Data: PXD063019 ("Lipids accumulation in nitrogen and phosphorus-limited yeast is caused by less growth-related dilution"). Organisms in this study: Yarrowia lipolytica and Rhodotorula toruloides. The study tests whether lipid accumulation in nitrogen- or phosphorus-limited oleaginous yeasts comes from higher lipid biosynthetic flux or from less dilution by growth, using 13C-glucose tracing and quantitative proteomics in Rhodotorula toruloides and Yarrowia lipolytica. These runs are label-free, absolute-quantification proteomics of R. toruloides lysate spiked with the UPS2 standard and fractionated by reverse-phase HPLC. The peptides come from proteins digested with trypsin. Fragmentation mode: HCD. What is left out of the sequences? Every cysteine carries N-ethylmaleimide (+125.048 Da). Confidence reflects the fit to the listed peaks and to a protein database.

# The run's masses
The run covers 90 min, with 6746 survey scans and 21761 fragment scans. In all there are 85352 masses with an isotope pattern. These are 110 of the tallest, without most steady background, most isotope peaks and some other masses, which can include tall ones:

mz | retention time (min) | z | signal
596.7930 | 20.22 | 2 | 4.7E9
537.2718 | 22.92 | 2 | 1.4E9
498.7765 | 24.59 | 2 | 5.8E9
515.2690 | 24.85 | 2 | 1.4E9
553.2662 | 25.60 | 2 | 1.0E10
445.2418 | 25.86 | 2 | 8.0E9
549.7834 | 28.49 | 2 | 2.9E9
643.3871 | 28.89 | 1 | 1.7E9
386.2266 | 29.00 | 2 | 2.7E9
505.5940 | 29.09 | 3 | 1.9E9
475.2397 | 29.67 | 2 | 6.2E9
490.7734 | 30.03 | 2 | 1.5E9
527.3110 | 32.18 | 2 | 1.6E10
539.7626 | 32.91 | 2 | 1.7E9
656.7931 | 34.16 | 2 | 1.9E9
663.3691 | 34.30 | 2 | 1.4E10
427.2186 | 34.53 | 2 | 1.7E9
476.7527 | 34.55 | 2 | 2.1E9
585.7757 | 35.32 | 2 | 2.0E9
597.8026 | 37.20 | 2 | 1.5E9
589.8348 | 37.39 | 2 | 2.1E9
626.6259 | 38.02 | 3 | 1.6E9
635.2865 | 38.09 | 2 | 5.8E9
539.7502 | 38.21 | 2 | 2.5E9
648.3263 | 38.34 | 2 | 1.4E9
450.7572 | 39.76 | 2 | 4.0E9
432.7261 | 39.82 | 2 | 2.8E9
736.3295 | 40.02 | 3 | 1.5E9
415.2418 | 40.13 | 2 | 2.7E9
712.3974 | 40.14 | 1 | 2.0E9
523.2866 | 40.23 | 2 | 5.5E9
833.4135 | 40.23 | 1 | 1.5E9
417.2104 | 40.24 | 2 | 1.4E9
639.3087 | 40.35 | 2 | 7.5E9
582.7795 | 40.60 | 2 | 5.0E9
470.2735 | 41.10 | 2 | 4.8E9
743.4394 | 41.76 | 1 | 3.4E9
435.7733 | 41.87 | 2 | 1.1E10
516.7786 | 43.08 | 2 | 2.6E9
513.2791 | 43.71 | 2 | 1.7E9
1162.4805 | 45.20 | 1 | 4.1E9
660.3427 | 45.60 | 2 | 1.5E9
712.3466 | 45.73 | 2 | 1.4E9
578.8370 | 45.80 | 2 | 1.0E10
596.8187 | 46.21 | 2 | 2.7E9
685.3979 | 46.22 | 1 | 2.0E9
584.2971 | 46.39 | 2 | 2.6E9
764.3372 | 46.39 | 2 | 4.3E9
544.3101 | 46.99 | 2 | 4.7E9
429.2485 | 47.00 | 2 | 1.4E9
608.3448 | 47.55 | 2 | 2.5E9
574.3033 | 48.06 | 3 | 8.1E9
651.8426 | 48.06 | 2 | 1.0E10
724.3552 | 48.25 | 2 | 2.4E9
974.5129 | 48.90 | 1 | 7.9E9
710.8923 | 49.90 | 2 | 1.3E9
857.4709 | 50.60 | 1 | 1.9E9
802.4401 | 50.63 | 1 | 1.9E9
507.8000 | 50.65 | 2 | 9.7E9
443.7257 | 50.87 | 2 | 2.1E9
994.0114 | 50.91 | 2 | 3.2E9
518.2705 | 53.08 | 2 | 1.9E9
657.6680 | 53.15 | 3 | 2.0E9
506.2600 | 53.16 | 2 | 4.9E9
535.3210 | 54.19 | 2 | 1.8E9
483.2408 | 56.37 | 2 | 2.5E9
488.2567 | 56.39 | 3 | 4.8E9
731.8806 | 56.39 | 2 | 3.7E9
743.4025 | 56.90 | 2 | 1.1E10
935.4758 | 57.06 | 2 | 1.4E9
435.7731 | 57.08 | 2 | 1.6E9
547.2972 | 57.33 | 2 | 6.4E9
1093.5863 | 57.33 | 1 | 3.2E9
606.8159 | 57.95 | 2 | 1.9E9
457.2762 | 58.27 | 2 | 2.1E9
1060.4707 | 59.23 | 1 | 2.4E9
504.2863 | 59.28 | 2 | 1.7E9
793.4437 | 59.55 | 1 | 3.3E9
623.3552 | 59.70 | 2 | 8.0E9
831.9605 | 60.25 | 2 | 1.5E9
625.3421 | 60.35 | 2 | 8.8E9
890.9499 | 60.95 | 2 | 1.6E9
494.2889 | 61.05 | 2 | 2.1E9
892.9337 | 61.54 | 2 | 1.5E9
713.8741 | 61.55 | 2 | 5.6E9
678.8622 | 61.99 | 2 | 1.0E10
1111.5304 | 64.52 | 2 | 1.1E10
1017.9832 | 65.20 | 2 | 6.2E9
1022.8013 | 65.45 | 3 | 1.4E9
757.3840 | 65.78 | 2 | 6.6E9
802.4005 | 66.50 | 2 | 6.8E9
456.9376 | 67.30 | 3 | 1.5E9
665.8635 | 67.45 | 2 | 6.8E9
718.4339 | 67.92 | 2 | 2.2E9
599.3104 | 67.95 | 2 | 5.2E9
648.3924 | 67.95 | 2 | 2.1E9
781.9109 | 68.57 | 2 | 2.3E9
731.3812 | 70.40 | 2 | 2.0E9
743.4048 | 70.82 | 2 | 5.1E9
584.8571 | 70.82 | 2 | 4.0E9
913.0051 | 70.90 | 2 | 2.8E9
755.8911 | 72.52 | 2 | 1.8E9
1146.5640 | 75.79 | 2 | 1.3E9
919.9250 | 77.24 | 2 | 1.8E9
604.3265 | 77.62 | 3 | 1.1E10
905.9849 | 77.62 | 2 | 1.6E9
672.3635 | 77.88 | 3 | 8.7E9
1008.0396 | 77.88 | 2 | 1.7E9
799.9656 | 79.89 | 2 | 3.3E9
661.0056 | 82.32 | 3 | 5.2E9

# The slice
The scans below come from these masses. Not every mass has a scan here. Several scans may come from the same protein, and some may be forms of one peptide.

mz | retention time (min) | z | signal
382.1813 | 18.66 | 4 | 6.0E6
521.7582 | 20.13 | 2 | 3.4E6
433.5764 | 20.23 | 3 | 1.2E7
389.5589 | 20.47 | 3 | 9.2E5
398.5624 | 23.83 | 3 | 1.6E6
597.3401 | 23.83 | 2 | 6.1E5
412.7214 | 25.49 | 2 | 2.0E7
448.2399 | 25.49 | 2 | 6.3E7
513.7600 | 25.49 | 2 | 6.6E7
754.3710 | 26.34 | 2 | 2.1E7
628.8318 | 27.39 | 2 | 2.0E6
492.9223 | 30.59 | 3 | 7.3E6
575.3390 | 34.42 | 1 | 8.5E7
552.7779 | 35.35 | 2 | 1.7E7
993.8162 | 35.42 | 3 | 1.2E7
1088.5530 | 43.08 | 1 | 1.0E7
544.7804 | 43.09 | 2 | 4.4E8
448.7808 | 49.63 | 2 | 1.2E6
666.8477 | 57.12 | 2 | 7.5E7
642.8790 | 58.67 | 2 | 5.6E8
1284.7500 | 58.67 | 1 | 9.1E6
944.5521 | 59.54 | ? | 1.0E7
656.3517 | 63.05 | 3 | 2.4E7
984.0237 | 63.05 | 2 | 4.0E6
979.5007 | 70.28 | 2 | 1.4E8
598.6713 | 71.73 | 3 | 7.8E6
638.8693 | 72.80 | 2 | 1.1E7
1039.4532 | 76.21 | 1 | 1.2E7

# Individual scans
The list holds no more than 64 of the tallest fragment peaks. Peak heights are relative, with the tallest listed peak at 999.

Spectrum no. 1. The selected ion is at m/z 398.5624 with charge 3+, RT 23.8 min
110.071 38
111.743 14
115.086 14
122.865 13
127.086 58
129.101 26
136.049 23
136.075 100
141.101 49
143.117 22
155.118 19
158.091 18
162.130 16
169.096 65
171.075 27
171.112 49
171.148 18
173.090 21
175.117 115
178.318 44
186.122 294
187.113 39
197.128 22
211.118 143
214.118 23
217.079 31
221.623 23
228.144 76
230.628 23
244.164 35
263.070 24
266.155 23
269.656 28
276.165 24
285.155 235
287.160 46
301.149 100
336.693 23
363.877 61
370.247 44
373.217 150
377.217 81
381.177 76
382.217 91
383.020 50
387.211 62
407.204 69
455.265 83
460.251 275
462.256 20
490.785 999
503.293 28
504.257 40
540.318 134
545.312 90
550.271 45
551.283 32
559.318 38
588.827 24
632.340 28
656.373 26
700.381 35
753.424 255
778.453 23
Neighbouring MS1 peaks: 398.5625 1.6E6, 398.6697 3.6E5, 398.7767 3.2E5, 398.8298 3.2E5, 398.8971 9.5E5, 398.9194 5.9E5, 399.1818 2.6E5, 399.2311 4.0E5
Ranking:
- NVARPPVSPTR: very high
Protein: Uncharacterized protein (AAT19DRAFT_16831, A0A2T0A4G3)
Ions assigned: 143.117 [internal-VA-CO] | 158.091 [y(1)-NH3] | 171.112 [internal-VA] | 175.117 [y(1)] | 186.122 [a(2)] | 187.113 [y(3)++] | 197.128 [internal-PV] | 214.118 [b(2)] | 221.623 [y(4)-H2O++] | 228.144 [internal-AR] | 230.628 [y(4)++] | 269.656 [b(5)++] | 276.165 [y(2)] | 285.155 [b(3)] | 373.217 [y(3)] | 377.217 [y(7)++] | 455.265 [y(8)++] | 460.251 [y(4)] | 490.785 [y(9)++] | 540.318 [y(10)++] | 559.318 [y(5)] | 656.373 [y(6)] | 753.424 [y(7)]

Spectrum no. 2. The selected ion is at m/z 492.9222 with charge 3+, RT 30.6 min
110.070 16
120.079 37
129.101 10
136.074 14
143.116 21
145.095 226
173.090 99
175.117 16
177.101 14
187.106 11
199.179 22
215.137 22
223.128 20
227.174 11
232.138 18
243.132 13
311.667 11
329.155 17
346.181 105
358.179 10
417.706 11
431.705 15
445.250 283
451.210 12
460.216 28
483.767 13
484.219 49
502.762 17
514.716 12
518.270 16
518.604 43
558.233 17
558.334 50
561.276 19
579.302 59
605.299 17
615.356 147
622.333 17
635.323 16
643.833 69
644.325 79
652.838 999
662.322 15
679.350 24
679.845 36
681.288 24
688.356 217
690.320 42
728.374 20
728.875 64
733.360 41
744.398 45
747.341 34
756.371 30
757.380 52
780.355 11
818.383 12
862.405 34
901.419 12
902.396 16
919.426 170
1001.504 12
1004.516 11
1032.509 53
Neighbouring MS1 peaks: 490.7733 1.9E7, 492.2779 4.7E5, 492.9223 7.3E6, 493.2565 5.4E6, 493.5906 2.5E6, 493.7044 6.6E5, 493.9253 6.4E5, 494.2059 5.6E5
Ranking:
- TAFREQEGIVNGR: very high
Protein: Sperm nuclear basic protein PL-I isoform PLIb (FGENESH: predicted gene_1.677, A0A0K3CCE6)
Ions assigned: 120.079 [immonium F] | 145.095 [a(2)] | 173.090 [b(2)] | 175.117 [y(1)] | 223.128 [y(4)++] | 232.138 [y(2)] | 329.155 [y(3)-NH3] | 346.181 [y(3)] | 358.179 [b(6)-H2O++] | 431.705 [b(7)++] | 445.250 [y(4)] | 451.210 [b(8)-H2O++] | 460.216 [b(8)++] | 558.334 [y(5)] | 561.276 [internal-FREQ] | 579.302 [y(10)++] | 605.299 [b(5)] | 615.356 [y(6)] | 643.833 [y(11)-H2O++] | 644.325 [y(11)-NH3++] | 652.838 [y(11)++] | 679.350 [y(12)-H2O++] | 679.845 [y(12)-NH3++] | 688.356 [y(12)++] | 733.360 [b(6)] | 744.398 [y(7)] | 862.405 [b(7)] | 901.419 [b(8)-H2O] | 902.396 [b(8)-NH3] | 919.426 [b(8)] | 1001.504 [y(9)] | 1004.516 [a(9)] | 1032.509 [b(9)]

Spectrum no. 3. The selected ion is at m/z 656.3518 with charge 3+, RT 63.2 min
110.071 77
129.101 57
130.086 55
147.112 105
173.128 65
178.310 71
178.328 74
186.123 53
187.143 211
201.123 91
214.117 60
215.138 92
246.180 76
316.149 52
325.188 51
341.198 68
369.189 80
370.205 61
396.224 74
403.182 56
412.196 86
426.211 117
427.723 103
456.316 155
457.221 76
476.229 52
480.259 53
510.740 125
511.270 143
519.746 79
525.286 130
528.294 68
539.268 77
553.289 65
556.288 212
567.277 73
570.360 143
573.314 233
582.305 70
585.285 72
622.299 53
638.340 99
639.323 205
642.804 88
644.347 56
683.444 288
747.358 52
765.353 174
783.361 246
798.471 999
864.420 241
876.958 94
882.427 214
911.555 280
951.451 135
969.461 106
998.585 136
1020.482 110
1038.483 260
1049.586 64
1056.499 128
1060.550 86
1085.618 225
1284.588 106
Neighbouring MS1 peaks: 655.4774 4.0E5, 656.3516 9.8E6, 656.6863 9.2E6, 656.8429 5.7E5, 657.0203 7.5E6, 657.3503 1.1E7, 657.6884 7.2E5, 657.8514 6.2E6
Ranking:
- TLAAHDSSVSSLDINPLVK: very high
Protein: BY PROTMAP: gi|342320437|gb|EGU12377.1| Transducin family protein/WD-40 repeat family protein [Rhodotorula glutinis ATCC 204091] (FGENESH: predicted gene_7.357, A0A0K3CLM5)
Ions assigned: 110.071 [immonium H] | 129.101 [y(1)-H2O] | 130.086 [y(1)-NH3] | 147.112 [y(1)] | 173.128 [internal-SL-CO] | 187.143 [a(2)] | 201.123 [internal-SL] | 215.138 [b(2)] | 246.180 [y(2)] | 316.149 [internal-SLD] | 325.188 [internal-INP] | 403.182 [internal-SSLD] | 456.316 [y(4)] | 476.229 [b(10)-H2O++] | 519.746 [b(11)-H2O++] | 570.360 [y(5)] | 642.804 [b(13)++] | 683.444 [y(6)] | 747.358 [b(15)-H2O++] | 765.353 [b(8)-H2O] | 783.361 [b(8)] | 798.471 [y(7)] | 864.420 [b(9)-H2O] | 876.958 [y(17)++] | 882.427 [b(9)] | 911.555 [y(8)] | 951.451 [b(10)-H2O] | 969.461 [b(10)] | 998.585 [y(9)] | 1038.483 [b(11)-H2O] | 1056.499 [b(11)] | 1085.618 [y(10)]

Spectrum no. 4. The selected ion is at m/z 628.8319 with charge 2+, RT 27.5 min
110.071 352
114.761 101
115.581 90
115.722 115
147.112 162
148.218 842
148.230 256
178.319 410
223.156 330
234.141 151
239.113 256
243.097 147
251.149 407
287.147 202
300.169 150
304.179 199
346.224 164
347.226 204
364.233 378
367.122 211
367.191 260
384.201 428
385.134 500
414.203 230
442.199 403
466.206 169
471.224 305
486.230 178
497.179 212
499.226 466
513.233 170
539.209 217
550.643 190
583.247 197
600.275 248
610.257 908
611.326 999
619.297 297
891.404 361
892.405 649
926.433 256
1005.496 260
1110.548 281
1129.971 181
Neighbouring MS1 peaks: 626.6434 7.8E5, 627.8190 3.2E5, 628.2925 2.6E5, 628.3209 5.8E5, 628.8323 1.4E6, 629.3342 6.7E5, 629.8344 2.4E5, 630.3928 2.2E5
Ranking: unknown

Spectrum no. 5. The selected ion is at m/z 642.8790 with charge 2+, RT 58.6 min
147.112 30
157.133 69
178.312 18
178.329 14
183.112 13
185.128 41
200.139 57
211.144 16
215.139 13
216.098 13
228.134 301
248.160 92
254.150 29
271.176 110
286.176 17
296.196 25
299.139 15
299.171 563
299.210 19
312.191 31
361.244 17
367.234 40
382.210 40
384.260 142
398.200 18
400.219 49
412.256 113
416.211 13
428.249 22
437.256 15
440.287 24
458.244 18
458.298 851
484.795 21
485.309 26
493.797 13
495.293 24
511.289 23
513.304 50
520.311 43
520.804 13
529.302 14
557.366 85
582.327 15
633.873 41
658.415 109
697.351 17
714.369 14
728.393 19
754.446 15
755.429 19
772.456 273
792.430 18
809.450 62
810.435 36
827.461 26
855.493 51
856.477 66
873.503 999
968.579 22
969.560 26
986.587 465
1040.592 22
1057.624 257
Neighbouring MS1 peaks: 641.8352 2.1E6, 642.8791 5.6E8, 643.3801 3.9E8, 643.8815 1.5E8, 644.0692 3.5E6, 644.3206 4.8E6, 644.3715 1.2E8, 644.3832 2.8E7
Ranking:
- GGIAITNTVPLTK: very high
Protein: Cytoplasm protein (AAT19DRAFT_11861, A0A2S9ZVS0)
Ions assigned: 147.112 [y(1)] | 157.133 [internal-IA-CO] | 185.128 [internal-IA] | 200.139 [a(3)] | 211.144 [internal-PL] | 215.139 [internal-IT] | 216.098 [internal-TN] | 228.134 [b(3)] | 248.160 [y(2)] | 271.176 [a(4)] | 286.176 [internal-AIT] | 299.171 [b(4)] | 312.191 [internal-PLT] | 361.244 [y(3)] | 384.260 [a(5)] | 400.219 [internal-AITN] | 412.256 [b(5)] | 416.211 [internal-TNTV] | 428.249 [y(8)-H2O++] | 437.256 [y(8)++] | 440.287 [y(4)-H2O] | 458.298 [y(4)] | 484.795 [y(9)-H2O++] | 485.309 [a(6)] | 493.797 [y(9)++] | 495.293 [b(6)-H2O] | 513.304 [b(6)] | 520.311 [y(10)-H2O++] | 520.804 [y(10)-NH3++] | 557.366 [y(5)] | 633.873 [p-H2O++] | 658.415 [y(6)] | 728.393 [b(8)] | 754.446 [y(7)-H2O] | 755.429 [y(7)-NH3] | 772.456 [y(7)] | 809.450 [b(9)-H2O] | 810.435 [b(9)-NH3] | 827.461 [b(9)] | 855.493 [y(8)-H2O] | 856.477 [y(8)-NH3] | 873.503 [y(8)] | 968.579 [y(9)-H2O] | 969.560 [y(9)-NH3] | 986.587 [y(9)] | 1040.592 [y(10)-NH3] | 1057.624 [y(10)]

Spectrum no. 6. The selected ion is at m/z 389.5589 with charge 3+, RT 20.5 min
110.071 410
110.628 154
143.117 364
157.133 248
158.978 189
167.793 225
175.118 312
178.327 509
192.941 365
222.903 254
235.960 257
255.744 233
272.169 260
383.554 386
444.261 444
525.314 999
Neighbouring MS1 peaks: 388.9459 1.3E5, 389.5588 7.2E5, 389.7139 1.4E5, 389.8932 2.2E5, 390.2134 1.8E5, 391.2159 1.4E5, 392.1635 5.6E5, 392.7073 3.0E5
Ranking:
- AIRPSPTATPR: high
Protein: mitochondrial intermediate peptidase (AAT19DRAFT_10738, A0A2S9ZZK0)
Ions assigned: 157.133 [a(2)] | 175.118 [y(1)] | 272.169 [y(2)] | 383.554 [p-H2O+++] | 444.261 [y(4)] | 525.314 [b(5)]

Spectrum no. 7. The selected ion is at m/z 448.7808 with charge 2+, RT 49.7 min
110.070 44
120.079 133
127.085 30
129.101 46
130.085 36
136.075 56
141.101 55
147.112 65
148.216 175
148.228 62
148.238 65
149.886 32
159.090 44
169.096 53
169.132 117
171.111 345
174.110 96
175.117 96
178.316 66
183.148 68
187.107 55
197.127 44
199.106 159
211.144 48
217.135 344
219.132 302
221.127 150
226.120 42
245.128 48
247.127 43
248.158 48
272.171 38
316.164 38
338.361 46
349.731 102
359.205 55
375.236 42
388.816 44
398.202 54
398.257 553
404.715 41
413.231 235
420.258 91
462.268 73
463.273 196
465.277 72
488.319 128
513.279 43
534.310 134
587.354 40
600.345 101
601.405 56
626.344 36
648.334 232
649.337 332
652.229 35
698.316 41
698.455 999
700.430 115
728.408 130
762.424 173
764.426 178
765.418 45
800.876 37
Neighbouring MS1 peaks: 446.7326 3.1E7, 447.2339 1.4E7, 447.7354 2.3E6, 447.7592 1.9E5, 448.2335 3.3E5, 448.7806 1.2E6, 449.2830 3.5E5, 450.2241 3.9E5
Ranking:
- TPPILLSR: very high
Protein: Sperm nuclear basic protein PL-I isoform PLIb (FGENESH: predicted gene_1.677, A0A0K3CCE6)
Ions assigned: 171.111 [a(2)] | 175.117 [y(1)] | 199.106 [b(2)] | 245.128 [y(2)-NH3] | 349.731 [y(6)++] | 375.236 [y(3)] | 398.257 [y(7)++] | 488.319 [y(4)] | 601.405 [y(5)] | 698.455 [y(6)]

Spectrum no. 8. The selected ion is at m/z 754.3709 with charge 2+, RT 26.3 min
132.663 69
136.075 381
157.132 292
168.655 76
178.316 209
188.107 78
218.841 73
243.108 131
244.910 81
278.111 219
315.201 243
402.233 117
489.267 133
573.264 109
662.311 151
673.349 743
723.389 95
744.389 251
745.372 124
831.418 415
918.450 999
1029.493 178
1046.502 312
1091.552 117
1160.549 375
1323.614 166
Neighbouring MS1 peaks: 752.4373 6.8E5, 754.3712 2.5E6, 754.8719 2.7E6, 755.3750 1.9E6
Ranking:
- AIYNQSSAPSSSPAK: very high
Protein: BY PROTMAP: gi|342320437|gb|EGU12377.1| Transducin family protein/WD-40 repeat family protein [Rhodotorula glutinis ATCC 204091] (FGENESH: predicted gene_7.357, A0A0K3CLM5)
Ions assigned: 136.075 [immonium Y] | 157.132 [a(2)] | 243.108 [internal-NQ] | 278.111 [internal-YN] | 315.201 [y(3)] | 402.233 [y(4)] | 489.267 [y(5)] | 573.264 [b(5)-NH3] | 662.311 [y(13)++] | 673.349 [y(7)] | 744.389 [y(8)] | 745.372 [p-H2O++] | 831.418 [y(9)] | 918.450 [y(10)] | 1046.502 [y(11)] | 1160.549 [y(12)] | 1323.614 [y(13)]

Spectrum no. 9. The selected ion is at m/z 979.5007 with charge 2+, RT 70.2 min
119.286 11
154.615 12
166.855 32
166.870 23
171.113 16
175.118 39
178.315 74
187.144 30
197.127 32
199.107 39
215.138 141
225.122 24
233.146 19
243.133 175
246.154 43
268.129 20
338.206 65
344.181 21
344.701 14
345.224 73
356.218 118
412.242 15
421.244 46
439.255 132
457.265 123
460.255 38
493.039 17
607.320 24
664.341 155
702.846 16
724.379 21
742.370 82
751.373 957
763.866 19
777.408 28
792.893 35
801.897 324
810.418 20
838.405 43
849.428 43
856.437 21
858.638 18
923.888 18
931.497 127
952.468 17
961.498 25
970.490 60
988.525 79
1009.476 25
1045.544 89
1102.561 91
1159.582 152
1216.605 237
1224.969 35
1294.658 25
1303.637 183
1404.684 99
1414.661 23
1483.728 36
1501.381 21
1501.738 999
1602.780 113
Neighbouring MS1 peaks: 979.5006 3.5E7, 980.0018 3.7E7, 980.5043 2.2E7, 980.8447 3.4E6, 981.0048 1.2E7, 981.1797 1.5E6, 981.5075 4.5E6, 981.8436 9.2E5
Ranking:
- ELLTPTSGGGGGPGIGFDVAR: very high
Protein: Cytoplasm protein (AAT19DRAFT_11861, A0A2S9ZVS0)
Ions assigned: 171.113 [internal-GI] | 175.118 [y(1)] | 199.107 [internal-TP] | 215.138 [a(2)] | 225.122 [b(2)-H2O] | 243.133 [b(2)] | 246.154 [y(2)] | 338.206 [b(3)-H2O] | 345.224 [y(3)] | 356.218 [b(3)] | 439.255 [b(4)-H2O] | 457.265 [b(4)] | 460.255 [y(4)] | 607.320 [y(5)] | 664.341 [y(6)] | 702.846 [y(16)++] | 742.370 [y(17)-H2O++] | 751.373 [y(17)++] | 792.893 [y(18)-H2O++] | 801.897 [y(18)++] | 849.428 [y(19)-H2O++] | 856.437 [b(9)] | 931.497 [y(9)] | 952.468 [b(11)-H2O] | 970.490 [b(11)] | 988.525 [y(10)] | 1045.544 [y(11)] | 1102.561 [y(12)] | 1159.582 [y(13)] | 1216.605 [y(14)] | 1294.658 [b(15)] | 1303.637 [y(15)] | 1404.684 [y(16)] | 1483.728 [y(17)-H2O] | 1501.738 [y(17)] | 1602.780 [y(18)]

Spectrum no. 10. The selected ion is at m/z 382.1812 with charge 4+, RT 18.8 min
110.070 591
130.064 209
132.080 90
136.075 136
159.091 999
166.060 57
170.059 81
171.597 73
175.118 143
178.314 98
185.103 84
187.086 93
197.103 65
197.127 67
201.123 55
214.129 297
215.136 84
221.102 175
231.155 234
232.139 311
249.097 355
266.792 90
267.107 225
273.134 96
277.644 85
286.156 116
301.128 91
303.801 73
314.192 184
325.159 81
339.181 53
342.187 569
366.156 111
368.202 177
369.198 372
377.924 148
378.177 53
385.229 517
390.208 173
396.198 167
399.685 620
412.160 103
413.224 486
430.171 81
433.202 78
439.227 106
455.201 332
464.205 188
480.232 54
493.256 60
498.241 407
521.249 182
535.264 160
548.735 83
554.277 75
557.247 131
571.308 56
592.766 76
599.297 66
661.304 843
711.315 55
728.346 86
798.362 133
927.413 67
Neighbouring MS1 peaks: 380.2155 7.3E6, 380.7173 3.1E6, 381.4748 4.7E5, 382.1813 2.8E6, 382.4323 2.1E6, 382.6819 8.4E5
Ranking:
- RGQAWEHYEHGR: very high
Protein: XPG I-region protein (Rt10032_c01g0079, A0A511K6U0)
Ions assigned: 110.070 [immonium H] | 136.075 [immonium Y] | 159.091 [immonium W] | 171.597 [b(3)++] | 175.118 [y(1)] | 185.103 [y(3)++] | 197.103 [b(2)-NH3] | 214.129 [b(2)] | 221.102 [y(5)+++] | 232.139 [y(2)] | 249.097 [internal-EH-H2O] | 266.792 [y(6)+++] | 267.107 [internal-EH] | 273.134 [internal-HY-CO] | 301.128 [internal-HY] | 314.192 [a(3)] | 325.159 [b(3)-NH3] | 342.187 [b(3)] | 369.198 [y(3)] | 377.924 [p-NH3++++] | 378.177 [p-NH3++++ isotope] | 385.229 [a(4)] | 396.198 [b(4)-NH3] | 399.685 [y(6)++] | 412.160 [internal-EHY-H2O] | 413.224 [b(4)] | 430.171 [internal-EHY] | 433.202 [b(7)++] | 455.201 [y(7)-H2O++] | 464.205 [y(7)++] | 480.232 [y(4)-H2O] | 498.241 [y(4)] | 548.735 [y(8)-NH3++] | 557.247 [y(8)++] | 571.308 [a(5)] | 592.766 [y(9)++] | 599.297 [b(5)] | 661.304 [y(5)] | 711.315 [b(6)-NH3] | 728.346 [b(6)] | 798.362 [y(6)] | 927.413 [y(7)]

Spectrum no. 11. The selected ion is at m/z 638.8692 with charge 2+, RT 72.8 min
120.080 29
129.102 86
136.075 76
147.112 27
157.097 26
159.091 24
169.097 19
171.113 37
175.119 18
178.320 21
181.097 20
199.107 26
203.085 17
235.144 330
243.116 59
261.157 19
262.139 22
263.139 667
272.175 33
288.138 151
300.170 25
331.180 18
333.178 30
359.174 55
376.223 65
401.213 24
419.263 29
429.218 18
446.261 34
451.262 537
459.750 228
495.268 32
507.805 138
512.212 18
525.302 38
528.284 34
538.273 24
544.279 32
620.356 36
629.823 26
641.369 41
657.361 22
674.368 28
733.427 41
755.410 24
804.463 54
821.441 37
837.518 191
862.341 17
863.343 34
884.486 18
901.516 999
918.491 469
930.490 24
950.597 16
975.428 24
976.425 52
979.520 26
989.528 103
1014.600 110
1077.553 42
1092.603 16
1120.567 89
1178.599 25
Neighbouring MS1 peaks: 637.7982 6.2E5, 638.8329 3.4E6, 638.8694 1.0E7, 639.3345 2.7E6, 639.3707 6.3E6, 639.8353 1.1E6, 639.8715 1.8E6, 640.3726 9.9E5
Ranking:
- VYIPAIM(+15.99)VLNK: very high
Protein: Cytoplasm protein (AAT19DRAFT_11861, A0A2S9ZVS0)
Ions assigned: 129.102 [y(1)-H2O] | 136.075 [immonium Y] | 147.112 [y(1)] | 169.097 [internal-PA] | 235.144 [a(2)] | 261.157 [y(2)] | 263.139 [b(2)] | 376.223 [b(3)] | 419.263 [y(8)-CH4SO++] | 429.218 [internal-PAIM(+15.99)] | 451.262 [y(8)++] | 507.805 [y(9)++] | 528.284 [internal-PAIM(+15.99)V] | 641.369 [internal-PAIM(+15.99)VL] | 733.427 [y(6)] | 804.463 [y(7)] | 837.518 [y(8)-CH4SO] | 884.486 [y(8)-NH3] | 901.516 [y(8)] | 950.597 [y(9)-CH4SO] | 1014.600 [y(9)]

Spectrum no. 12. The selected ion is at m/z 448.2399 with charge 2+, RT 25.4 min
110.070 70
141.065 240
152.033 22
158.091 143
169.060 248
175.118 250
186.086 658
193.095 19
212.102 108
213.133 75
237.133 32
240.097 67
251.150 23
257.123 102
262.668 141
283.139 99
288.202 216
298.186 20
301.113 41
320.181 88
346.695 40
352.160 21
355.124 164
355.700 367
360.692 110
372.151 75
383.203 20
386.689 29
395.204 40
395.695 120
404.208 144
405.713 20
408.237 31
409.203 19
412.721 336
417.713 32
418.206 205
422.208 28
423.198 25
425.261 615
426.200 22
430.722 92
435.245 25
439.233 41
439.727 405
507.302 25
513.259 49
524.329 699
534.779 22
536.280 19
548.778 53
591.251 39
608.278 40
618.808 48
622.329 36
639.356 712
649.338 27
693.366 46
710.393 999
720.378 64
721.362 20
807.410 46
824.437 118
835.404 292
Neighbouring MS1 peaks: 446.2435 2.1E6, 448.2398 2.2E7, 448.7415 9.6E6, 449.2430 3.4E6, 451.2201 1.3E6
Ranking:
- ANADVHIR: very high
Protein: Cytoplasm protein (AAT19DRAFT_11861, A0A2S9ZVS0)
Ions assigned: 110.070 [immonium H] | 158.091 [a(2)] | 169.060 [b(2)-NH3] | 175.118 [y(1)] | 186.086 [b(2)] | 237.133 [internal-VH] | 240.097 [b(3)-NH3] | 251.150 [internal-HI] | 257.123 [b(3)] | 262.668 [y(4)++] | 288.202 [y(2)] | 301.113 [internal-NAD] | 320.181 [y(5)++] | 346.695 [y(6)-H2O++] | 352.160 [internal-DVH] | 355.124 [b(4)-NH3] | 355.700 [y(6)++] | 372.151 [b(4)] | 404.208 [y(7)-NH3++] | 408.237 [y(3)-NH3] | 412.721 [y(7)++] | 423.198 [internal-ADVH] | 425.261 [y(3)] | 439.233 [p-H2O++] | 439.727 [p-NH3++] | 507.302 [y(4)-NH3] | 524.329 [y(4)] | 591.251 [b(6)-NH3] | 608.278 [b(6)] | 622.329 [y(5)-NH3] | 639.356 [y(5)] | 693.366 [y(6)-NH3] | 710.393 [y(6)] | 721.362 [b(7)] | 807.410 [y(7)-NH3] | 824.437 [y(7)]

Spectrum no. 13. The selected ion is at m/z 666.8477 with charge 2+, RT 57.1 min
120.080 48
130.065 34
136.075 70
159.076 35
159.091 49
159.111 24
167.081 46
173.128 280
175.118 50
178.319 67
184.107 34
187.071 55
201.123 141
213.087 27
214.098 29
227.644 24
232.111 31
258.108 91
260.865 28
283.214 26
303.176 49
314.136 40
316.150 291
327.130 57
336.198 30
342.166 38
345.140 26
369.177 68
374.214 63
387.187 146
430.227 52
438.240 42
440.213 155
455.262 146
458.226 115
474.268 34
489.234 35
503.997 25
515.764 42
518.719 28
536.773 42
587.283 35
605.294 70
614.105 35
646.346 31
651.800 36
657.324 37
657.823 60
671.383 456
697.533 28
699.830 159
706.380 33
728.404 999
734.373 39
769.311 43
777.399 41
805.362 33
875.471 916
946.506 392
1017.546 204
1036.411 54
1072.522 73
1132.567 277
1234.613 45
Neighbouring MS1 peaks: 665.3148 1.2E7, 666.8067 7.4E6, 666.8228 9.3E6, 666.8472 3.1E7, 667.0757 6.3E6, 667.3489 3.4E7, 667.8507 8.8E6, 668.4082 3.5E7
Ranking:
- SLDAAFGPSLAQR: very high
Protein: mitochondrial intermediate peptidase (AAT19DRAFT_10738, A0A2S9ZZK0)
Ions assigned: 120.080 [immonium F] | 159.076 [internal-DA-CO] | 173.128 [a(2)] | 175.118 [y(1)] | 187.071 [internal-DA] | 201.123 [b(2)] | 258.108 [internal-DAA] | 303.176 [y(2)] | 316.150 [b(3)] | 336.198 [y(6)++] | 369.177 [b(4)-H2O] | 374.214 [y(3)] | 387.187 [b(4)] | 430.227 [a(5)] | 438.240 [y(8)++] | 440.213 [b(5)-H2O] | 458.226 [b(5)] | 587.283 [b(6)-H2O] | 605.294 [b(6)] | 671.383 [y(6)] | 728.404 [y(7)] | 875.471 [y(8)] | 946.506 [y(9)] | 1017.546 [y(10)] | 1132.567 [y(11)]

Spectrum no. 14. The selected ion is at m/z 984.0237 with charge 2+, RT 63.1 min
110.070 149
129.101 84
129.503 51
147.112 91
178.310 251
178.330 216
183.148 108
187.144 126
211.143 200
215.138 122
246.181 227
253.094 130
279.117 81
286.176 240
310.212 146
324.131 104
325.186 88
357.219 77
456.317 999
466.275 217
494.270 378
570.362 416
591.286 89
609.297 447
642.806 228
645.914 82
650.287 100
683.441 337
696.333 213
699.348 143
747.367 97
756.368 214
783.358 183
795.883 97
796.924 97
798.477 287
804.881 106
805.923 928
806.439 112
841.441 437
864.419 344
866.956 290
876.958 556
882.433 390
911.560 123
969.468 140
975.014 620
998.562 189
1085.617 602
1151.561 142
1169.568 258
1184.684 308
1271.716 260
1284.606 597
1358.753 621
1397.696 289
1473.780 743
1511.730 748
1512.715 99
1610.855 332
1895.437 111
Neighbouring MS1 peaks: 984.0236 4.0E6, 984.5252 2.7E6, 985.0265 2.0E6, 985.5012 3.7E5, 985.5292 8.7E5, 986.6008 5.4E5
Same neutral mass as scan 3, in a different charge state and at about the same time. The peaks in common include that scan's y(2), y(4), y(5), y(6), y(7), y(8), y(10) and y(17)++.
Ranking:
- TLAAHDSSVSSLDINPLVK: very high
Protein: BY PROTMAP: gi|342320437|gb|EGU12377.1| Transducin family protein/WD-40 repeat family protein [Rhodotorula glutinis ATCC 204091] (FGENESH: predicted gene_7.357, A0A0K3CLM5)
Ions assigned: 110.070 [immonium H] | 129.101 [y(1)-H2O] | 147.112 [y(1)] | 183.148 [internal-PL-CO] | 187.144 [a(2)] | 211.143 [internal-PL] | 215.138 [b(2)] | 246.181 [y(2)] | 253.094 [internal-HD] | 286.176 [b(3)] | 310.212 [internal-PLV] | 324.131 [internal-AHD] | 325.186 [internal-INP] | 357.219 [b(4)] | 456.317 [y(4)] | 466.275 [a(5)] | 494.270 [b(5)] | 570.362 [y(5)] | 591.286 [b(6)-H2O] | 609.297 [b(6)] | 642.806 [b(13)++] | 683.441 [y(6)] | 696.333 [b(7)] | 699.348 [b(14)++] | 747.367 [b(15)-H2O++] | 756.368 [b(15)++] | 783.358 [b(8)] | 795.883 [b(16)-H2O++] | 796.924 [y(15)-H2O++] | 798.477 [y(7)] | 805.923 [y(15)++] | 841.441 [y(16)++] | 864.419 [b(9)-H2O] | 876.958 [y(17)++] | 882.433 [b(9)] | 911.560 [y(8)] | 969.468 [b(10)] | 975.014 [p-H2O++] | 1085.617 [y(10)] | 1151.561 [b(12)-H2O] | 1169.568 [b(12)] | 1184.684 [y(11)] | 1271.716 [y(12)] | 1284.606 [b(13)] | 1358.753 [y(13)] | 1397.696 [b(14)] | 1473.780 [y(14)] | 1511.730 [b(15)] | 1610.855 [y(15)]

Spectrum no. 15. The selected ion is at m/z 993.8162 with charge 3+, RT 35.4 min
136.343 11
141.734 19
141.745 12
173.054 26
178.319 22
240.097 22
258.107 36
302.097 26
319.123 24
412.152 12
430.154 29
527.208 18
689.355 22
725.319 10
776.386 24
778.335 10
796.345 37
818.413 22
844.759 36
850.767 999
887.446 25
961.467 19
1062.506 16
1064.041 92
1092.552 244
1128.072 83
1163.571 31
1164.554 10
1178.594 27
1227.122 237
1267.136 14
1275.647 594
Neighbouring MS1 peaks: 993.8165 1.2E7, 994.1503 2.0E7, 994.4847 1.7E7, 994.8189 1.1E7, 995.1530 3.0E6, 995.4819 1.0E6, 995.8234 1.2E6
Ranking:
- GDEQPPTAGPSTSRPAPAVTTNASASTSAPR: high
Protein: BY PROTMAP: gi|342319739|gb|EGU11686.1| Proteophosphoglycan ppg4 [Rhodotorula glutinis ATCC 204091] (FGENESH: predicted gene_6.431, A0A0K3CFB6)
Ions assigned: 173.054 [b(2)] | 240.097 [internal-EQ-H2O] | 258.107 [internal-EQ] | 302.097 [b(3)] | 430.154 [b(4)] | 527.208 [b(5)] | 689.355 [y(7)] | 776.386 [y(8)] | 778.335 [b(8)-H2O] | 796.345 [b(8)] | 961.467 [y(10)] | 1062.506 [y(11)] | 1064.041 [y(22)++] | 1092.552 [y(23)++] | 1128.072 [y(24)++] | 1163.571 [y(12)] | 1178.594 [y(25)++] | 1227.122 [y(26)++] | 1267.136 [y(27)-NH3++] | 1275.647 [y(27)++]

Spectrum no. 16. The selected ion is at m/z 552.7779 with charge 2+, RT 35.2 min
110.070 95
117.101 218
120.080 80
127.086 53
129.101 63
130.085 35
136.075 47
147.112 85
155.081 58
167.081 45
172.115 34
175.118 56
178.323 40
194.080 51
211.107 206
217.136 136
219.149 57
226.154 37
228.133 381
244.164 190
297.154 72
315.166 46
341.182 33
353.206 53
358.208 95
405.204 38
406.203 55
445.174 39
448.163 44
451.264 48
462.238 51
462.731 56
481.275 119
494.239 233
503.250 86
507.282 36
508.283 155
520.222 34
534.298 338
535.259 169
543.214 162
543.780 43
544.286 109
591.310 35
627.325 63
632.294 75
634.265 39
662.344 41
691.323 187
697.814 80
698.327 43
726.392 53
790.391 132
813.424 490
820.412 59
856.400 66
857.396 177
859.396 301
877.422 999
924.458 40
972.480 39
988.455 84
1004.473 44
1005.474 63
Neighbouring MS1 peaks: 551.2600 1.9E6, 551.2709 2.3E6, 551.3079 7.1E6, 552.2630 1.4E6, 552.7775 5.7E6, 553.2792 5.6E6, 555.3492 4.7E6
Ranking:
- VQSVM(+15.99)WNPK: very high
Protein: BY PROTMAP: gi|342320437|gb|EGU12377.1| Transducin family protein/WD-40 repeat family protein [Rhodotorula glutinis ATCC 204091] (FGENESH: predicted gene_7.357, A0A0K3CLM5)
Ions assigned: 129.101 [y(1)-H2O] | 130.085 [y(1)-NH3] | 147.112 [y(1)] | 211.107 [b(2)-NH3] | 226.154 [y(2)-H2O] | 228.133 [b(2)] | 244.164 [y(2)] | 297.154 [b(3)-H2O] | 315.166 [b(3)] | 341.182 [y(3)-NH3] | 358.208 [y(3)] | 448.163 [internal-M(+15.99)WN] | 494.239 [y(8)-H2O++] | 503.250 [y(8)++] | 520.222 [internal-SVM(+15.99)W] | 544.286 [y(4)] | 627.325 [y(5)-CH4SO] | 691.323 [y(5)] | 726.392 [y(6)-CH4SO] | 790.391 [y(6)] | 813.424 [y(7)-CH4SO] | 877.422 [y(7)] | 988.455 [y(8)-NH3] | 1005.474 [y(8)]

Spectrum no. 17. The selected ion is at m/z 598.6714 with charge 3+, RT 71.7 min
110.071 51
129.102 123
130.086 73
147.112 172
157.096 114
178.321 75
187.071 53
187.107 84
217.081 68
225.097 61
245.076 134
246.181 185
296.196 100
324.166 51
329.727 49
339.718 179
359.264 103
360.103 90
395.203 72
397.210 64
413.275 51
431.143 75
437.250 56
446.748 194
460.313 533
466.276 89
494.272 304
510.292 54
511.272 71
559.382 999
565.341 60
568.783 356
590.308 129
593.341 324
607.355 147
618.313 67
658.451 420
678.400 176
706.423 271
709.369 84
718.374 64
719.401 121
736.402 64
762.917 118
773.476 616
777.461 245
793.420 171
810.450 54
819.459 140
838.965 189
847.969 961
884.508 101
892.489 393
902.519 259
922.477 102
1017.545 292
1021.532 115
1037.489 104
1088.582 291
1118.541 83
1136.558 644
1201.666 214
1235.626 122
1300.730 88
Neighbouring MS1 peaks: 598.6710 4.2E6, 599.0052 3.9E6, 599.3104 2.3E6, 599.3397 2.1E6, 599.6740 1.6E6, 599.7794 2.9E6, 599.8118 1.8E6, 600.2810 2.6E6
Ranking:
- VGLSHVLADEDVVTLVK: very high
Protein: Cytoplasm protein (AAT19DRAFT_11861, A0A2S9ZVS0)
Ions assigned: 110.071 [immonium H] | 129.102 [a(2)] | 130.086 [y(1)-NH3] | 147.112 [y(1)] | 157.096 [b(2)] | 187.071 [internal-AD] | 217.081 [internal-DE-CO] | 225.097 [internal-SH] | 245.076 [internal-DE] | 246.181 [y(2)] | 324.166 [internal-SHV] | 329.727 [y(6)++] | 359.264 [y(3)] | 360.103 [internal-DED] | 395.203 [internal-GLSH] | 413.275 [internal-VVTL] | 431.143 [internal-ADED] | 437.250 [internal-LSHV] | 446.748 [b(9)++] | 460.313 [y(4)] | 466.276 [a(5)] | 494.272 [b(5)] | 511.272 [b(10)++] | 559.382 [y(5)] | 565.341 [a(6)] | 568.783 [b(11)++] | 593.341 [b(6)] | 618.313 [b(12)++] | 658.451 [y(6)] | 706.423 [b(7)] | 709.369 [b(14)-H2O++] | 718.374 [b(14)++] | 719.401 [y(13)++] | 762.917 [y(14)++] | 773.476 [y(7)] | 777.461 [b(8)] | 810.450 [y(15)-H2O++] | 819.459 [y(15)++] | 838.965 [y(16)-H2O++] | 847.969 [y(16)++] | 884.508 [y(8)-H2O] | 892.489 [b(9)] | 902.519 [y(8)] | 1017.545 [y(9)] | 1021.532 [b(10)] | 1088.582 [y(10)] | 1118.541 [b(11)-H2O] | 1136.558 [b(11)] | 1201.666 [y(11)] | 1235.626 [b(12)] | 1300.730 [y(12)]

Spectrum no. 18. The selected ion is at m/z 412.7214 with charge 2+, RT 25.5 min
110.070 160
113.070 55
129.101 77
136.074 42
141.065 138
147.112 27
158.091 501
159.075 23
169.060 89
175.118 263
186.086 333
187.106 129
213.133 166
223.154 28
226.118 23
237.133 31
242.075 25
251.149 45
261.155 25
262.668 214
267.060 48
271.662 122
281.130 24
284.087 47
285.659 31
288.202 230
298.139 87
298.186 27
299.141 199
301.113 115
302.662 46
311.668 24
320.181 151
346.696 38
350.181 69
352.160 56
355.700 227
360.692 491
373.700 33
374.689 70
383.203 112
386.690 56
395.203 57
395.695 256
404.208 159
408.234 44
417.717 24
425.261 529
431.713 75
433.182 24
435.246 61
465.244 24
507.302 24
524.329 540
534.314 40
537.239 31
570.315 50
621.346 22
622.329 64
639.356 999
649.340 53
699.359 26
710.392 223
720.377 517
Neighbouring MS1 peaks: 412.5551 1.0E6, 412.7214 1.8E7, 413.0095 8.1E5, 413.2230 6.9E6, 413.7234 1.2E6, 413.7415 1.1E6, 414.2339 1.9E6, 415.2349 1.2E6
Relative to scan 12, the neutral mass is about 71.04 Da lighter. The two peak together, so the shorter may have broken off the longer in the ion source. Shared peaks include scan 12's y(2), y(3), y(4), y(4)++, y(5), y(5)++, y(6) and y(6)++. Shifted by that mass: scan 12's b(3) to 186.086 (b(2) here), b(4) to 301.113 (b(3) here), b(6) to 537.239 (b(5) here).
Ranking:
- NADVHIR: very high
Protein: Cytoplasm protein (AAT19DRAFT_11861, A0A2S9ZVS0)
Ions assigned: 110.070 [immonium H] | 158.091 [a(2)] | 169.060 [b(2)-NH3] | 175.118 [y(1)] | 186.086 [b(2)] | 223.154 [internal-HI-CO] | 237.133 [internal-VH] | 251.149 [internal-HI] | 262.668 [y(4)++] | 284.087 [b(3)-NH3] | 288.202 [y(2)] | 301.113 [b(3)] | 311.668 [y(5)-NH3++] | 320.181 [y(5)++] | 346.696 [y(6)-H2O++] | 352.160 [internal-DVH] | 355.700 [y(6)++] | 404.208 [p-NH3++] | 408.234 [y(3)-NH3] | 425.261 [y(3)] | 465.244 [internal-DVHI] | 507.302 [y(4)-NH3] | 524.329 [y(4)] | 537.239 [b(5)] | 621.346 [y(5)-H2O] | 622.329 [y(5)-NH3] | 639.356 [y(5)] | 710.392 [y(6)]

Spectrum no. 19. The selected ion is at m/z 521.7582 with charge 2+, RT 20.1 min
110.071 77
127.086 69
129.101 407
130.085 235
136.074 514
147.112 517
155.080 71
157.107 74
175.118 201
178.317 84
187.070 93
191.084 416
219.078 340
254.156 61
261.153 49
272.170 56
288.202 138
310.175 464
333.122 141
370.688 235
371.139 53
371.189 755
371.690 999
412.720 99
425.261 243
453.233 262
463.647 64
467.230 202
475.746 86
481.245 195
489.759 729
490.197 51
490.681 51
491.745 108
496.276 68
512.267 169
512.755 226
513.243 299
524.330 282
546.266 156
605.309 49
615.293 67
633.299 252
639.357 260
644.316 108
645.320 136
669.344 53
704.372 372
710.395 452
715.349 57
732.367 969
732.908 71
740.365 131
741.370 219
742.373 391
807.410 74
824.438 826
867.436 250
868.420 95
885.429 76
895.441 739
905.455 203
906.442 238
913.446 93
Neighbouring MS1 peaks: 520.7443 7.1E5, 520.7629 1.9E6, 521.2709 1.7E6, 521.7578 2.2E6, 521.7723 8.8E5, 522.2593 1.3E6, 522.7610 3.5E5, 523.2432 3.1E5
Compared with scan 12, this peptide measures about 147.04 Da heavier. Shared peaks include that scan's y(1), y(2), y(3), y(4), y(5), y(6), y(7) and y(7)++. Shifted by that mass: scan 12's b(2) to 333.122 (b(3) here).
Ranking:
- M(+15.99)ANADVHIR: very high
Protein: Cytoplasm protein (AAT19DRAFT_11861, A0A2S9ZVS0)
Ions assigned: 110.071 [immonium H] | 155.080 [b(2)-CH4SO] | 157.107 [y(1)-H2O] | 175.118 [y(1)] | 191.084 [a(2)] | 219.078 [b(2)] | 254.156 [y(4)-NH3++] | 288.202 [y(2)] | 333.122 [b(3)] | 412.720 [y(7)++] | 425.261 [y(3)] | 489.759 [p-CH4SO++] | 512.755 [p-H2O++] | 513.243 [p-NH3++] | 524.330 [y(4)] | 639.357 [y(5)] | 710.395 [y(6)] | 807.410 [y(7)-NH3] | 824.438 [y(7)]

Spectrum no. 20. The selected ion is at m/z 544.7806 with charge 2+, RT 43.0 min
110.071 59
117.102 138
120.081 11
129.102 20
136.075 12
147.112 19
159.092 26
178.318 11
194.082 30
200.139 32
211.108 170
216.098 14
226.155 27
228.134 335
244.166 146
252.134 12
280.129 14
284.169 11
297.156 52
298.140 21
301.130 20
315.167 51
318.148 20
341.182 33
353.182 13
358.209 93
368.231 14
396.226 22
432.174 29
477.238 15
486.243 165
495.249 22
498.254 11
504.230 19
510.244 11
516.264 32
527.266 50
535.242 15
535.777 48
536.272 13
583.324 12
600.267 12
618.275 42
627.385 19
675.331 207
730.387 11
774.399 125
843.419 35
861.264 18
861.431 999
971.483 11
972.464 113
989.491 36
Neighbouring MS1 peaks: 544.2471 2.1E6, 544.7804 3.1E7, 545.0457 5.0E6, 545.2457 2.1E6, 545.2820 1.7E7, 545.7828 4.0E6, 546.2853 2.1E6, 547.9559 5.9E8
Relative to scan 16, the neutral mass is about 15.99 Da lighter. The peaks in common include that scan's b(2), b(3), y(1), y(2) and y(3). Shifted by that mass, divided by the ion's charge: scan 16's y(5) to 675.331, y(6) to 774.399, y(7) to 861.431, y(8) to 989.491, y(8)++ to 495.249.
Ranking:
- VQSVMWNPK: very high
Protein: BY PROTMAP: gi|342320437|gb|EGU12377.1| Transducin family protein/WD-40 repeat family protein [Rhodotorula glutinis ATCC 204091] (FGENESH: predicted gene_7.357, A0A0K3CLM5)
Ions assigned: 129.102 [y(1)-H2O] | 147.112 [y(1)] | 159.092 [immonium W] | 200.139 [a(2)] | 211.108 [b(2)-NH3] | 216.098 [internal-QS] | 226.155 [y(2)-H2O] | 228.134 [b(2)] | 244.166 [y(2)] | 297.156 [b(3)-H2O] | 298.140 [b(3)-NH3] | 301.130 [internal-WN] | 315.167 [b(3)] | 318.148 [internal-SVM] | 341.182 [y(3)-NH3] | 358.209 [y(3)] | 396.226 [b(4)-H2O] | 432.174 [internal-MWN] | 486.243 [y(8)-H2O++] | 495.249 [y(8)++] | 504.230 [internal-SVMW] | 527.266 [b(5)-H2O] | 535.777 [p-H2O++] | 536.272 [p-NH3++] | 675.331 [y(5)] | 774.399 [y(6)] | 843.419 [y(7)-H2O] | 861.431 [y(7)] | 971.483 [y(8)-H2O] | 972.464 [y(8)-NH3] | 989.491 [y(8)]

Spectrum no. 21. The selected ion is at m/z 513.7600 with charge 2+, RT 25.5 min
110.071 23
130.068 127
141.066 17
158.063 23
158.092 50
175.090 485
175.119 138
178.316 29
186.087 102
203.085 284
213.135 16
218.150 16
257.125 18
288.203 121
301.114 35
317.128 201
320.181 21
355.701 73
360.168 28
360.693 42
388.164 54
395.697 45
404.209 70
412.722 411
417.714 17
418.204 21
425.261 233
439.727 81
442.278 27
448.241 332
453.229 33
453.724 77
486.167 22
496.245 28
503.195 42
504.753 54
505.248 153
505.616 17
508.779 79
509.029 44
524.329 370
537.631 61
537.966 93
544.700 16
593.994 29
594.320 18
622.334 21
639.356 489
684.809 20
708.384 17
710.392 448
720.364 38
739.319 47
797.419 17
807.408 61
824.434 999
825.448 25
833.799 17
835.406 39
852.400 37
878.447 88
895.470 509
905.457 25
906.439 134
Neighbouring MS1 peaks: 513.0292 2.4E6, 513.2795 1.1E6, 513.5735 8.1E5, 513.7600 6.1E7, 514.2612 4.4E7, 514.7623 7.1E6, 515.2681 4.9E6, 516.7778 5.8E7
Compared with scan 19, the neutral mass is about 16.00 Da lighter. The peaks in common include that scan's y(1), y(2), y(3), y(4), y(5), y(6), y(7) and y(7)++. Moved by the same mass: scan 19's b(2) to 203.085, b(3) to 317.128.
Ranking:
- MANADVHIR: very high
Protein: Cytoplasm protein (AAT19DRAFT_11861, A0A2S9ZVS0)
Ions assigned: 110.071 [immonium H] | 158.092 [y(1)-NH3] | 175.090 [a(2)] | 175.119 [y(1)] | 186.087 [internal-AN] | 203.085 [b(2)] | 257.125 [internal-ANA] | 288.203 [y(2)] | 301.114 [internal-NAD] | 317.128 [b(3)] | 320.181 [y(5)++] | 355.701 [y(6)++] | 360.168 [a(4)] | 388.164 [b(4)] | 404.209 [y(7)-NH3++] | 412.722 [y(7)++] | 425.261 [y(3)] | 439.727 [y(8)-NH3++] | 448.241 [y(8)++] | 486.167 [b(5)-NH3] | 503.195 [b(5)] | 504.753 [p-H2O++] | 505.248 [p-NH3++] | 524.329 [y(4)] | 622.334 [y(5)-NH3] | 639.356 [y(5)] | 710.392 [y(6)] | 739.319 [b(7)] | 807.408 [y(7)-NH3] | 824.434 [y(7)] | 852.400 [b(8)] | 878.447 [y(8)-NH3] | 895.470 [y(8)]

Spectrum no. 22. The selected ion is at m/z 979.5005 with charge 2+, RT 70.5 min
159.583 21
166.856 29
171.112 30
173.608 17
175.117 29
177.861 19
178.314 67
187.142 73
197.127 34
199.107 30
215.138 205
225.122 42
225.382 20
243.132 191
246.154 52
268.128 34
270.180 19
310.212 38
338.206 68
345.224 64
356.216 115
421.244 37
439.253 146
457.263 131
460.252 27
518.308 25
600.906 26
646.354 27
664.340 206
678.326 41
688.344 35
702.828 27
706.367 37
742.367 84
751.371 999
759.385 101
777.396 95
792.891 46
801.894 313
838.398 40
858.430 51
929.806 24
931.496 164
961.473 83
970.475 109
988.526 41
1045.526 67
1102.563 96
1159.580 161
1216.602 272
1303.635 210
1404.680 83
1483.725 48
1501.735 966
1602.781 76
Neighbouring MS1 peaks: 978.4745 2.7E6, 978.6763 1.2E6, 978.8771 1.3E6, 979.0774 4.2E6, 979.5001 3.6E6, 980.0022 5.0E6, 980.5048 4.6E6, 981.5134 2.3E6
Same precursor as scan 9 and at about the same time. Shared peaks include scan 9's y(13), y(14), y(15), y(16), y(17), y(17)++, y(18) and y(18)++.
Ranking:
- ELLTPTSGGGGGPGIGFDVAR: very high
Protein: Cytoplasm protein (AAT19DRAFT_11861, A0A2S9ZVS0)
Ions assigned: 171.112 [internal-GI] | 175.117 [y(1)] | 199.107 [internal-TP] | 215.138 [a(2)] | 225.122 [b(2)-H2O] | 243.132 [b(2)] | 246.154 [y(2)] | 338.206 [b(3)-H2O] | 345.224 [y(3)] | 356.216 [b(3)] | 439.253 [b(4)-H2O] | 457.263 [b(4)] | 460.252 [y(4)] | 664.340 [y(6)] | 742.367 [y(17)-H2O++] | 751.371 [y(17)++] | 792.891 [y(18)-H2O++] | 801.894 [y(18)++] | 858.430 [y(19)++] | 931.496 [y(9)] | 970.475 [b(11)] | 988.526 [y(10)] | 1102.563 [y(12)] | 1159.580 [y(13)] | 1216.602 [y(14)] | 1303.635 [y(15)] | 1404.680 [y(16)] | 1483.725 [y(17)-H2O] | 1501.735 [y(17)] | 1602.781 [y(18)]

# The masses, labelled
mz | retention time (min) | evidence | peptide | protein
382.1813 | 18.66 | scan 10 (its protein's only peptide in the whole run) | RGQAWEHYEHGR | XPG I-region protein (A0A511K6U0) (rests on one peptide)
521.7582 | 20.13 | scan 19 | M(+15.99)ANADVHIR | Cytoplasm protein (A0A2S9ZVS0)
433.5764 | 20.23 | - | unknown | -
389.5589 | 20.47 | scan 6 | AIRPSPTATPR | mitochondrial intermediate peptidase (A0A2S9ZZK0)
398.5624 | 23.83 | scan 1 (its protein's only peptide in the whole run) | NVARPPVSPTR | Uncharacterized protein (A0A2T0A4G3) (rests on one peptide)
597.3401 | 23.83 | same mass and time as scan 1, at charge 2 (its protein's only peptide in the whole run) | NVARPPVSPTR | Uncharacterized protein (A0A2T0A4G3) (rests on one peptide)
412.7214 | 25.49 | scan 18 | NADVHIR | Cytoplasm protein (A0A2S9ZVS0)
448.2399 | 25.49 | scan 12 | ANADVHIR | Cytoplasm protein (A0A2S9ZVS0)
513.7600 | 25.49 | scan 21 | MANADVHIR | Cytoplasm protein (A0A2S9ZVS0)
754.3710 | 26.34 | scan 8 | AIYNQSSAPSSSPAK | BY PROTMAP: gi|342320437|gb|EGU12377.1| Transducin family protein/WD-40 repeat family protein [Rhodotorula glutinis ATCC 204091] (A0A0K3CLM5)
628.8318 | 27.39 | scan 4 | unknown | -
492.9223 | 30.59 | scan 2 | TAFREQEGIVNGR | Sperm nuclear basic protein PL-I isoform PLIb (A0A0K3CCE6)
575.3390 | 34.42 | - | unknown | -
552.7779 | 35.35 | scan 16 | VQSVM(+15.99)WNPK | BY PROTMAP: gi|342320437|gb|EGU12377.1| Transducin family protein/WD-40 repeat family protein [Rhodotorula glutinis ATCC 204091] (A0A0K3CLM5)
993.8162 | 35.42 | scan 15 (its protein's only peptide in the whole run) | GDEQPPTAGPSTSRPAPAVTTNASASTSAPR | BY PROTMAP: gi|342319739|gb|EGU11686.1| Proteophosphoglycan ppg4 [Rhodotorula glutinis ATCC 204091] (A0A0K3CFB6) (rests on one peptide)
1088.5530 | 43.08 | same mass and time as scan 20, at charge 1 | VQSVMWNPK | BY PROTMAP: gi|342320437|gb|EGU12377.1| Transducin family protein/WD-40 repeat family protein [Rhodotorula glutinis ATCC 204091] (A0A0K3CLM5)
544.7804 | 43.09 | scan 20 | VQSVMWNPK | BY PROTMAP: gi|342320437|gb|EGU12377.1| Transducin family protein/WD-40 repeat family protein [Rhodotorula glutinis ATCC 204091] (A0A0K3CLM5)
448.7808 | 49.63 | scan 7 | TPPILLSR | Sperm nuclear basic protein PL-I isoform PLIb (A0A0K3CCE6)
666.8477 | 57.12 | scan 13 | SLDAAFGPSLAQR | mitochondrial intermediate peptidase (A0A2S9ZZK0)
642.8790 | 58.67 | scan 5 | GGIAITNTVPLTK | Cytoplasm protein (A0A2S9ZVS0)
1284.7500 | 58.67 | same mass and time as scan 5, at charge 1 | GGIAITNTVPLTK | Cytoplasm protein (A0A2S9ZVS0)
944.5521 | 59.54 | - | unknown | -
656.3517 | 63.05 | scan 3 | TLAAHDSSVSSLDINPLVK | BY PROTMAP: gi|342320437|gb|EGU12377.1| Transducin family protein/WD-40 repeat family protein [Rhodotorula glutinis ATCC 204091] (A0A0K3CLM5)
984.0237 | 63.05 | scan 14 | TLAAHDSSVSSLDINPLVK | BY PROTMAP: gi|342320437|gb|EGU12377.1| Transducin family protein/WD-40 repeat family protein [Rhodotorula glutinis ATCC 204091] (A0A0K3CLM5)
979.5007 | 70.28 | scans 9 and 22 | ELLTPTSGGGGGPGIGFDVAR | Cytoplasm protein (A0A2S9ZVS0)
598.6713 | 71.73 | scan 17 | VGLSHVLADEDVVTLVK | Cytoplasm protein (A0A2S9ZVS0)
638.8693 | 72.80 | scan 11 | VYIPAIM(+15.99)VLNK | Cytoplasm protein (A0A2S9ZVS0)
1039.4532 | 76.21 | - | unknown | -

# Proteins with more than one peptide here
- Scans 2 and 7: 2 peptides of Sperm nuclear basic protein PL-I isoform PLIb (FGENESH: predicted gene_1.677, A0A0K3CCE6). These scans cover residues 126-133 and 169-181 of its 239 residues.
- Scans 3, 8, 14, 16 and 20: 3 peptides of BY PROTMAP: gi|342320437|gb|EGU12377.1| Transducin family protein/WD-40 repeat family protein [Rhodotorula glutinis ATCC 204091] (FGENESH: predicted gene_7.357, A0A0K3CLM5). These scans cover residues 95-109, 746-754 and 835-853 of its 964 residues.
- Scans 5, 9, 11, 12, 17, 18, 19, 21 and 22: 7 peptides of Cytoplasm protein (AAT19DRAFT_11861, A0A2S9ZVS0). These scans cover residues 43-63, 189-201, 216-224, 241-251 and 354-370 of its 371 residues.
- Scans 6 and 13: 2 peptides of mitochondrial intermediate peptidase (AAT19DRAFT_10738, A0A2S9ZZK0). These scans cover residues 12-22 and 284-296 of its 833 residues.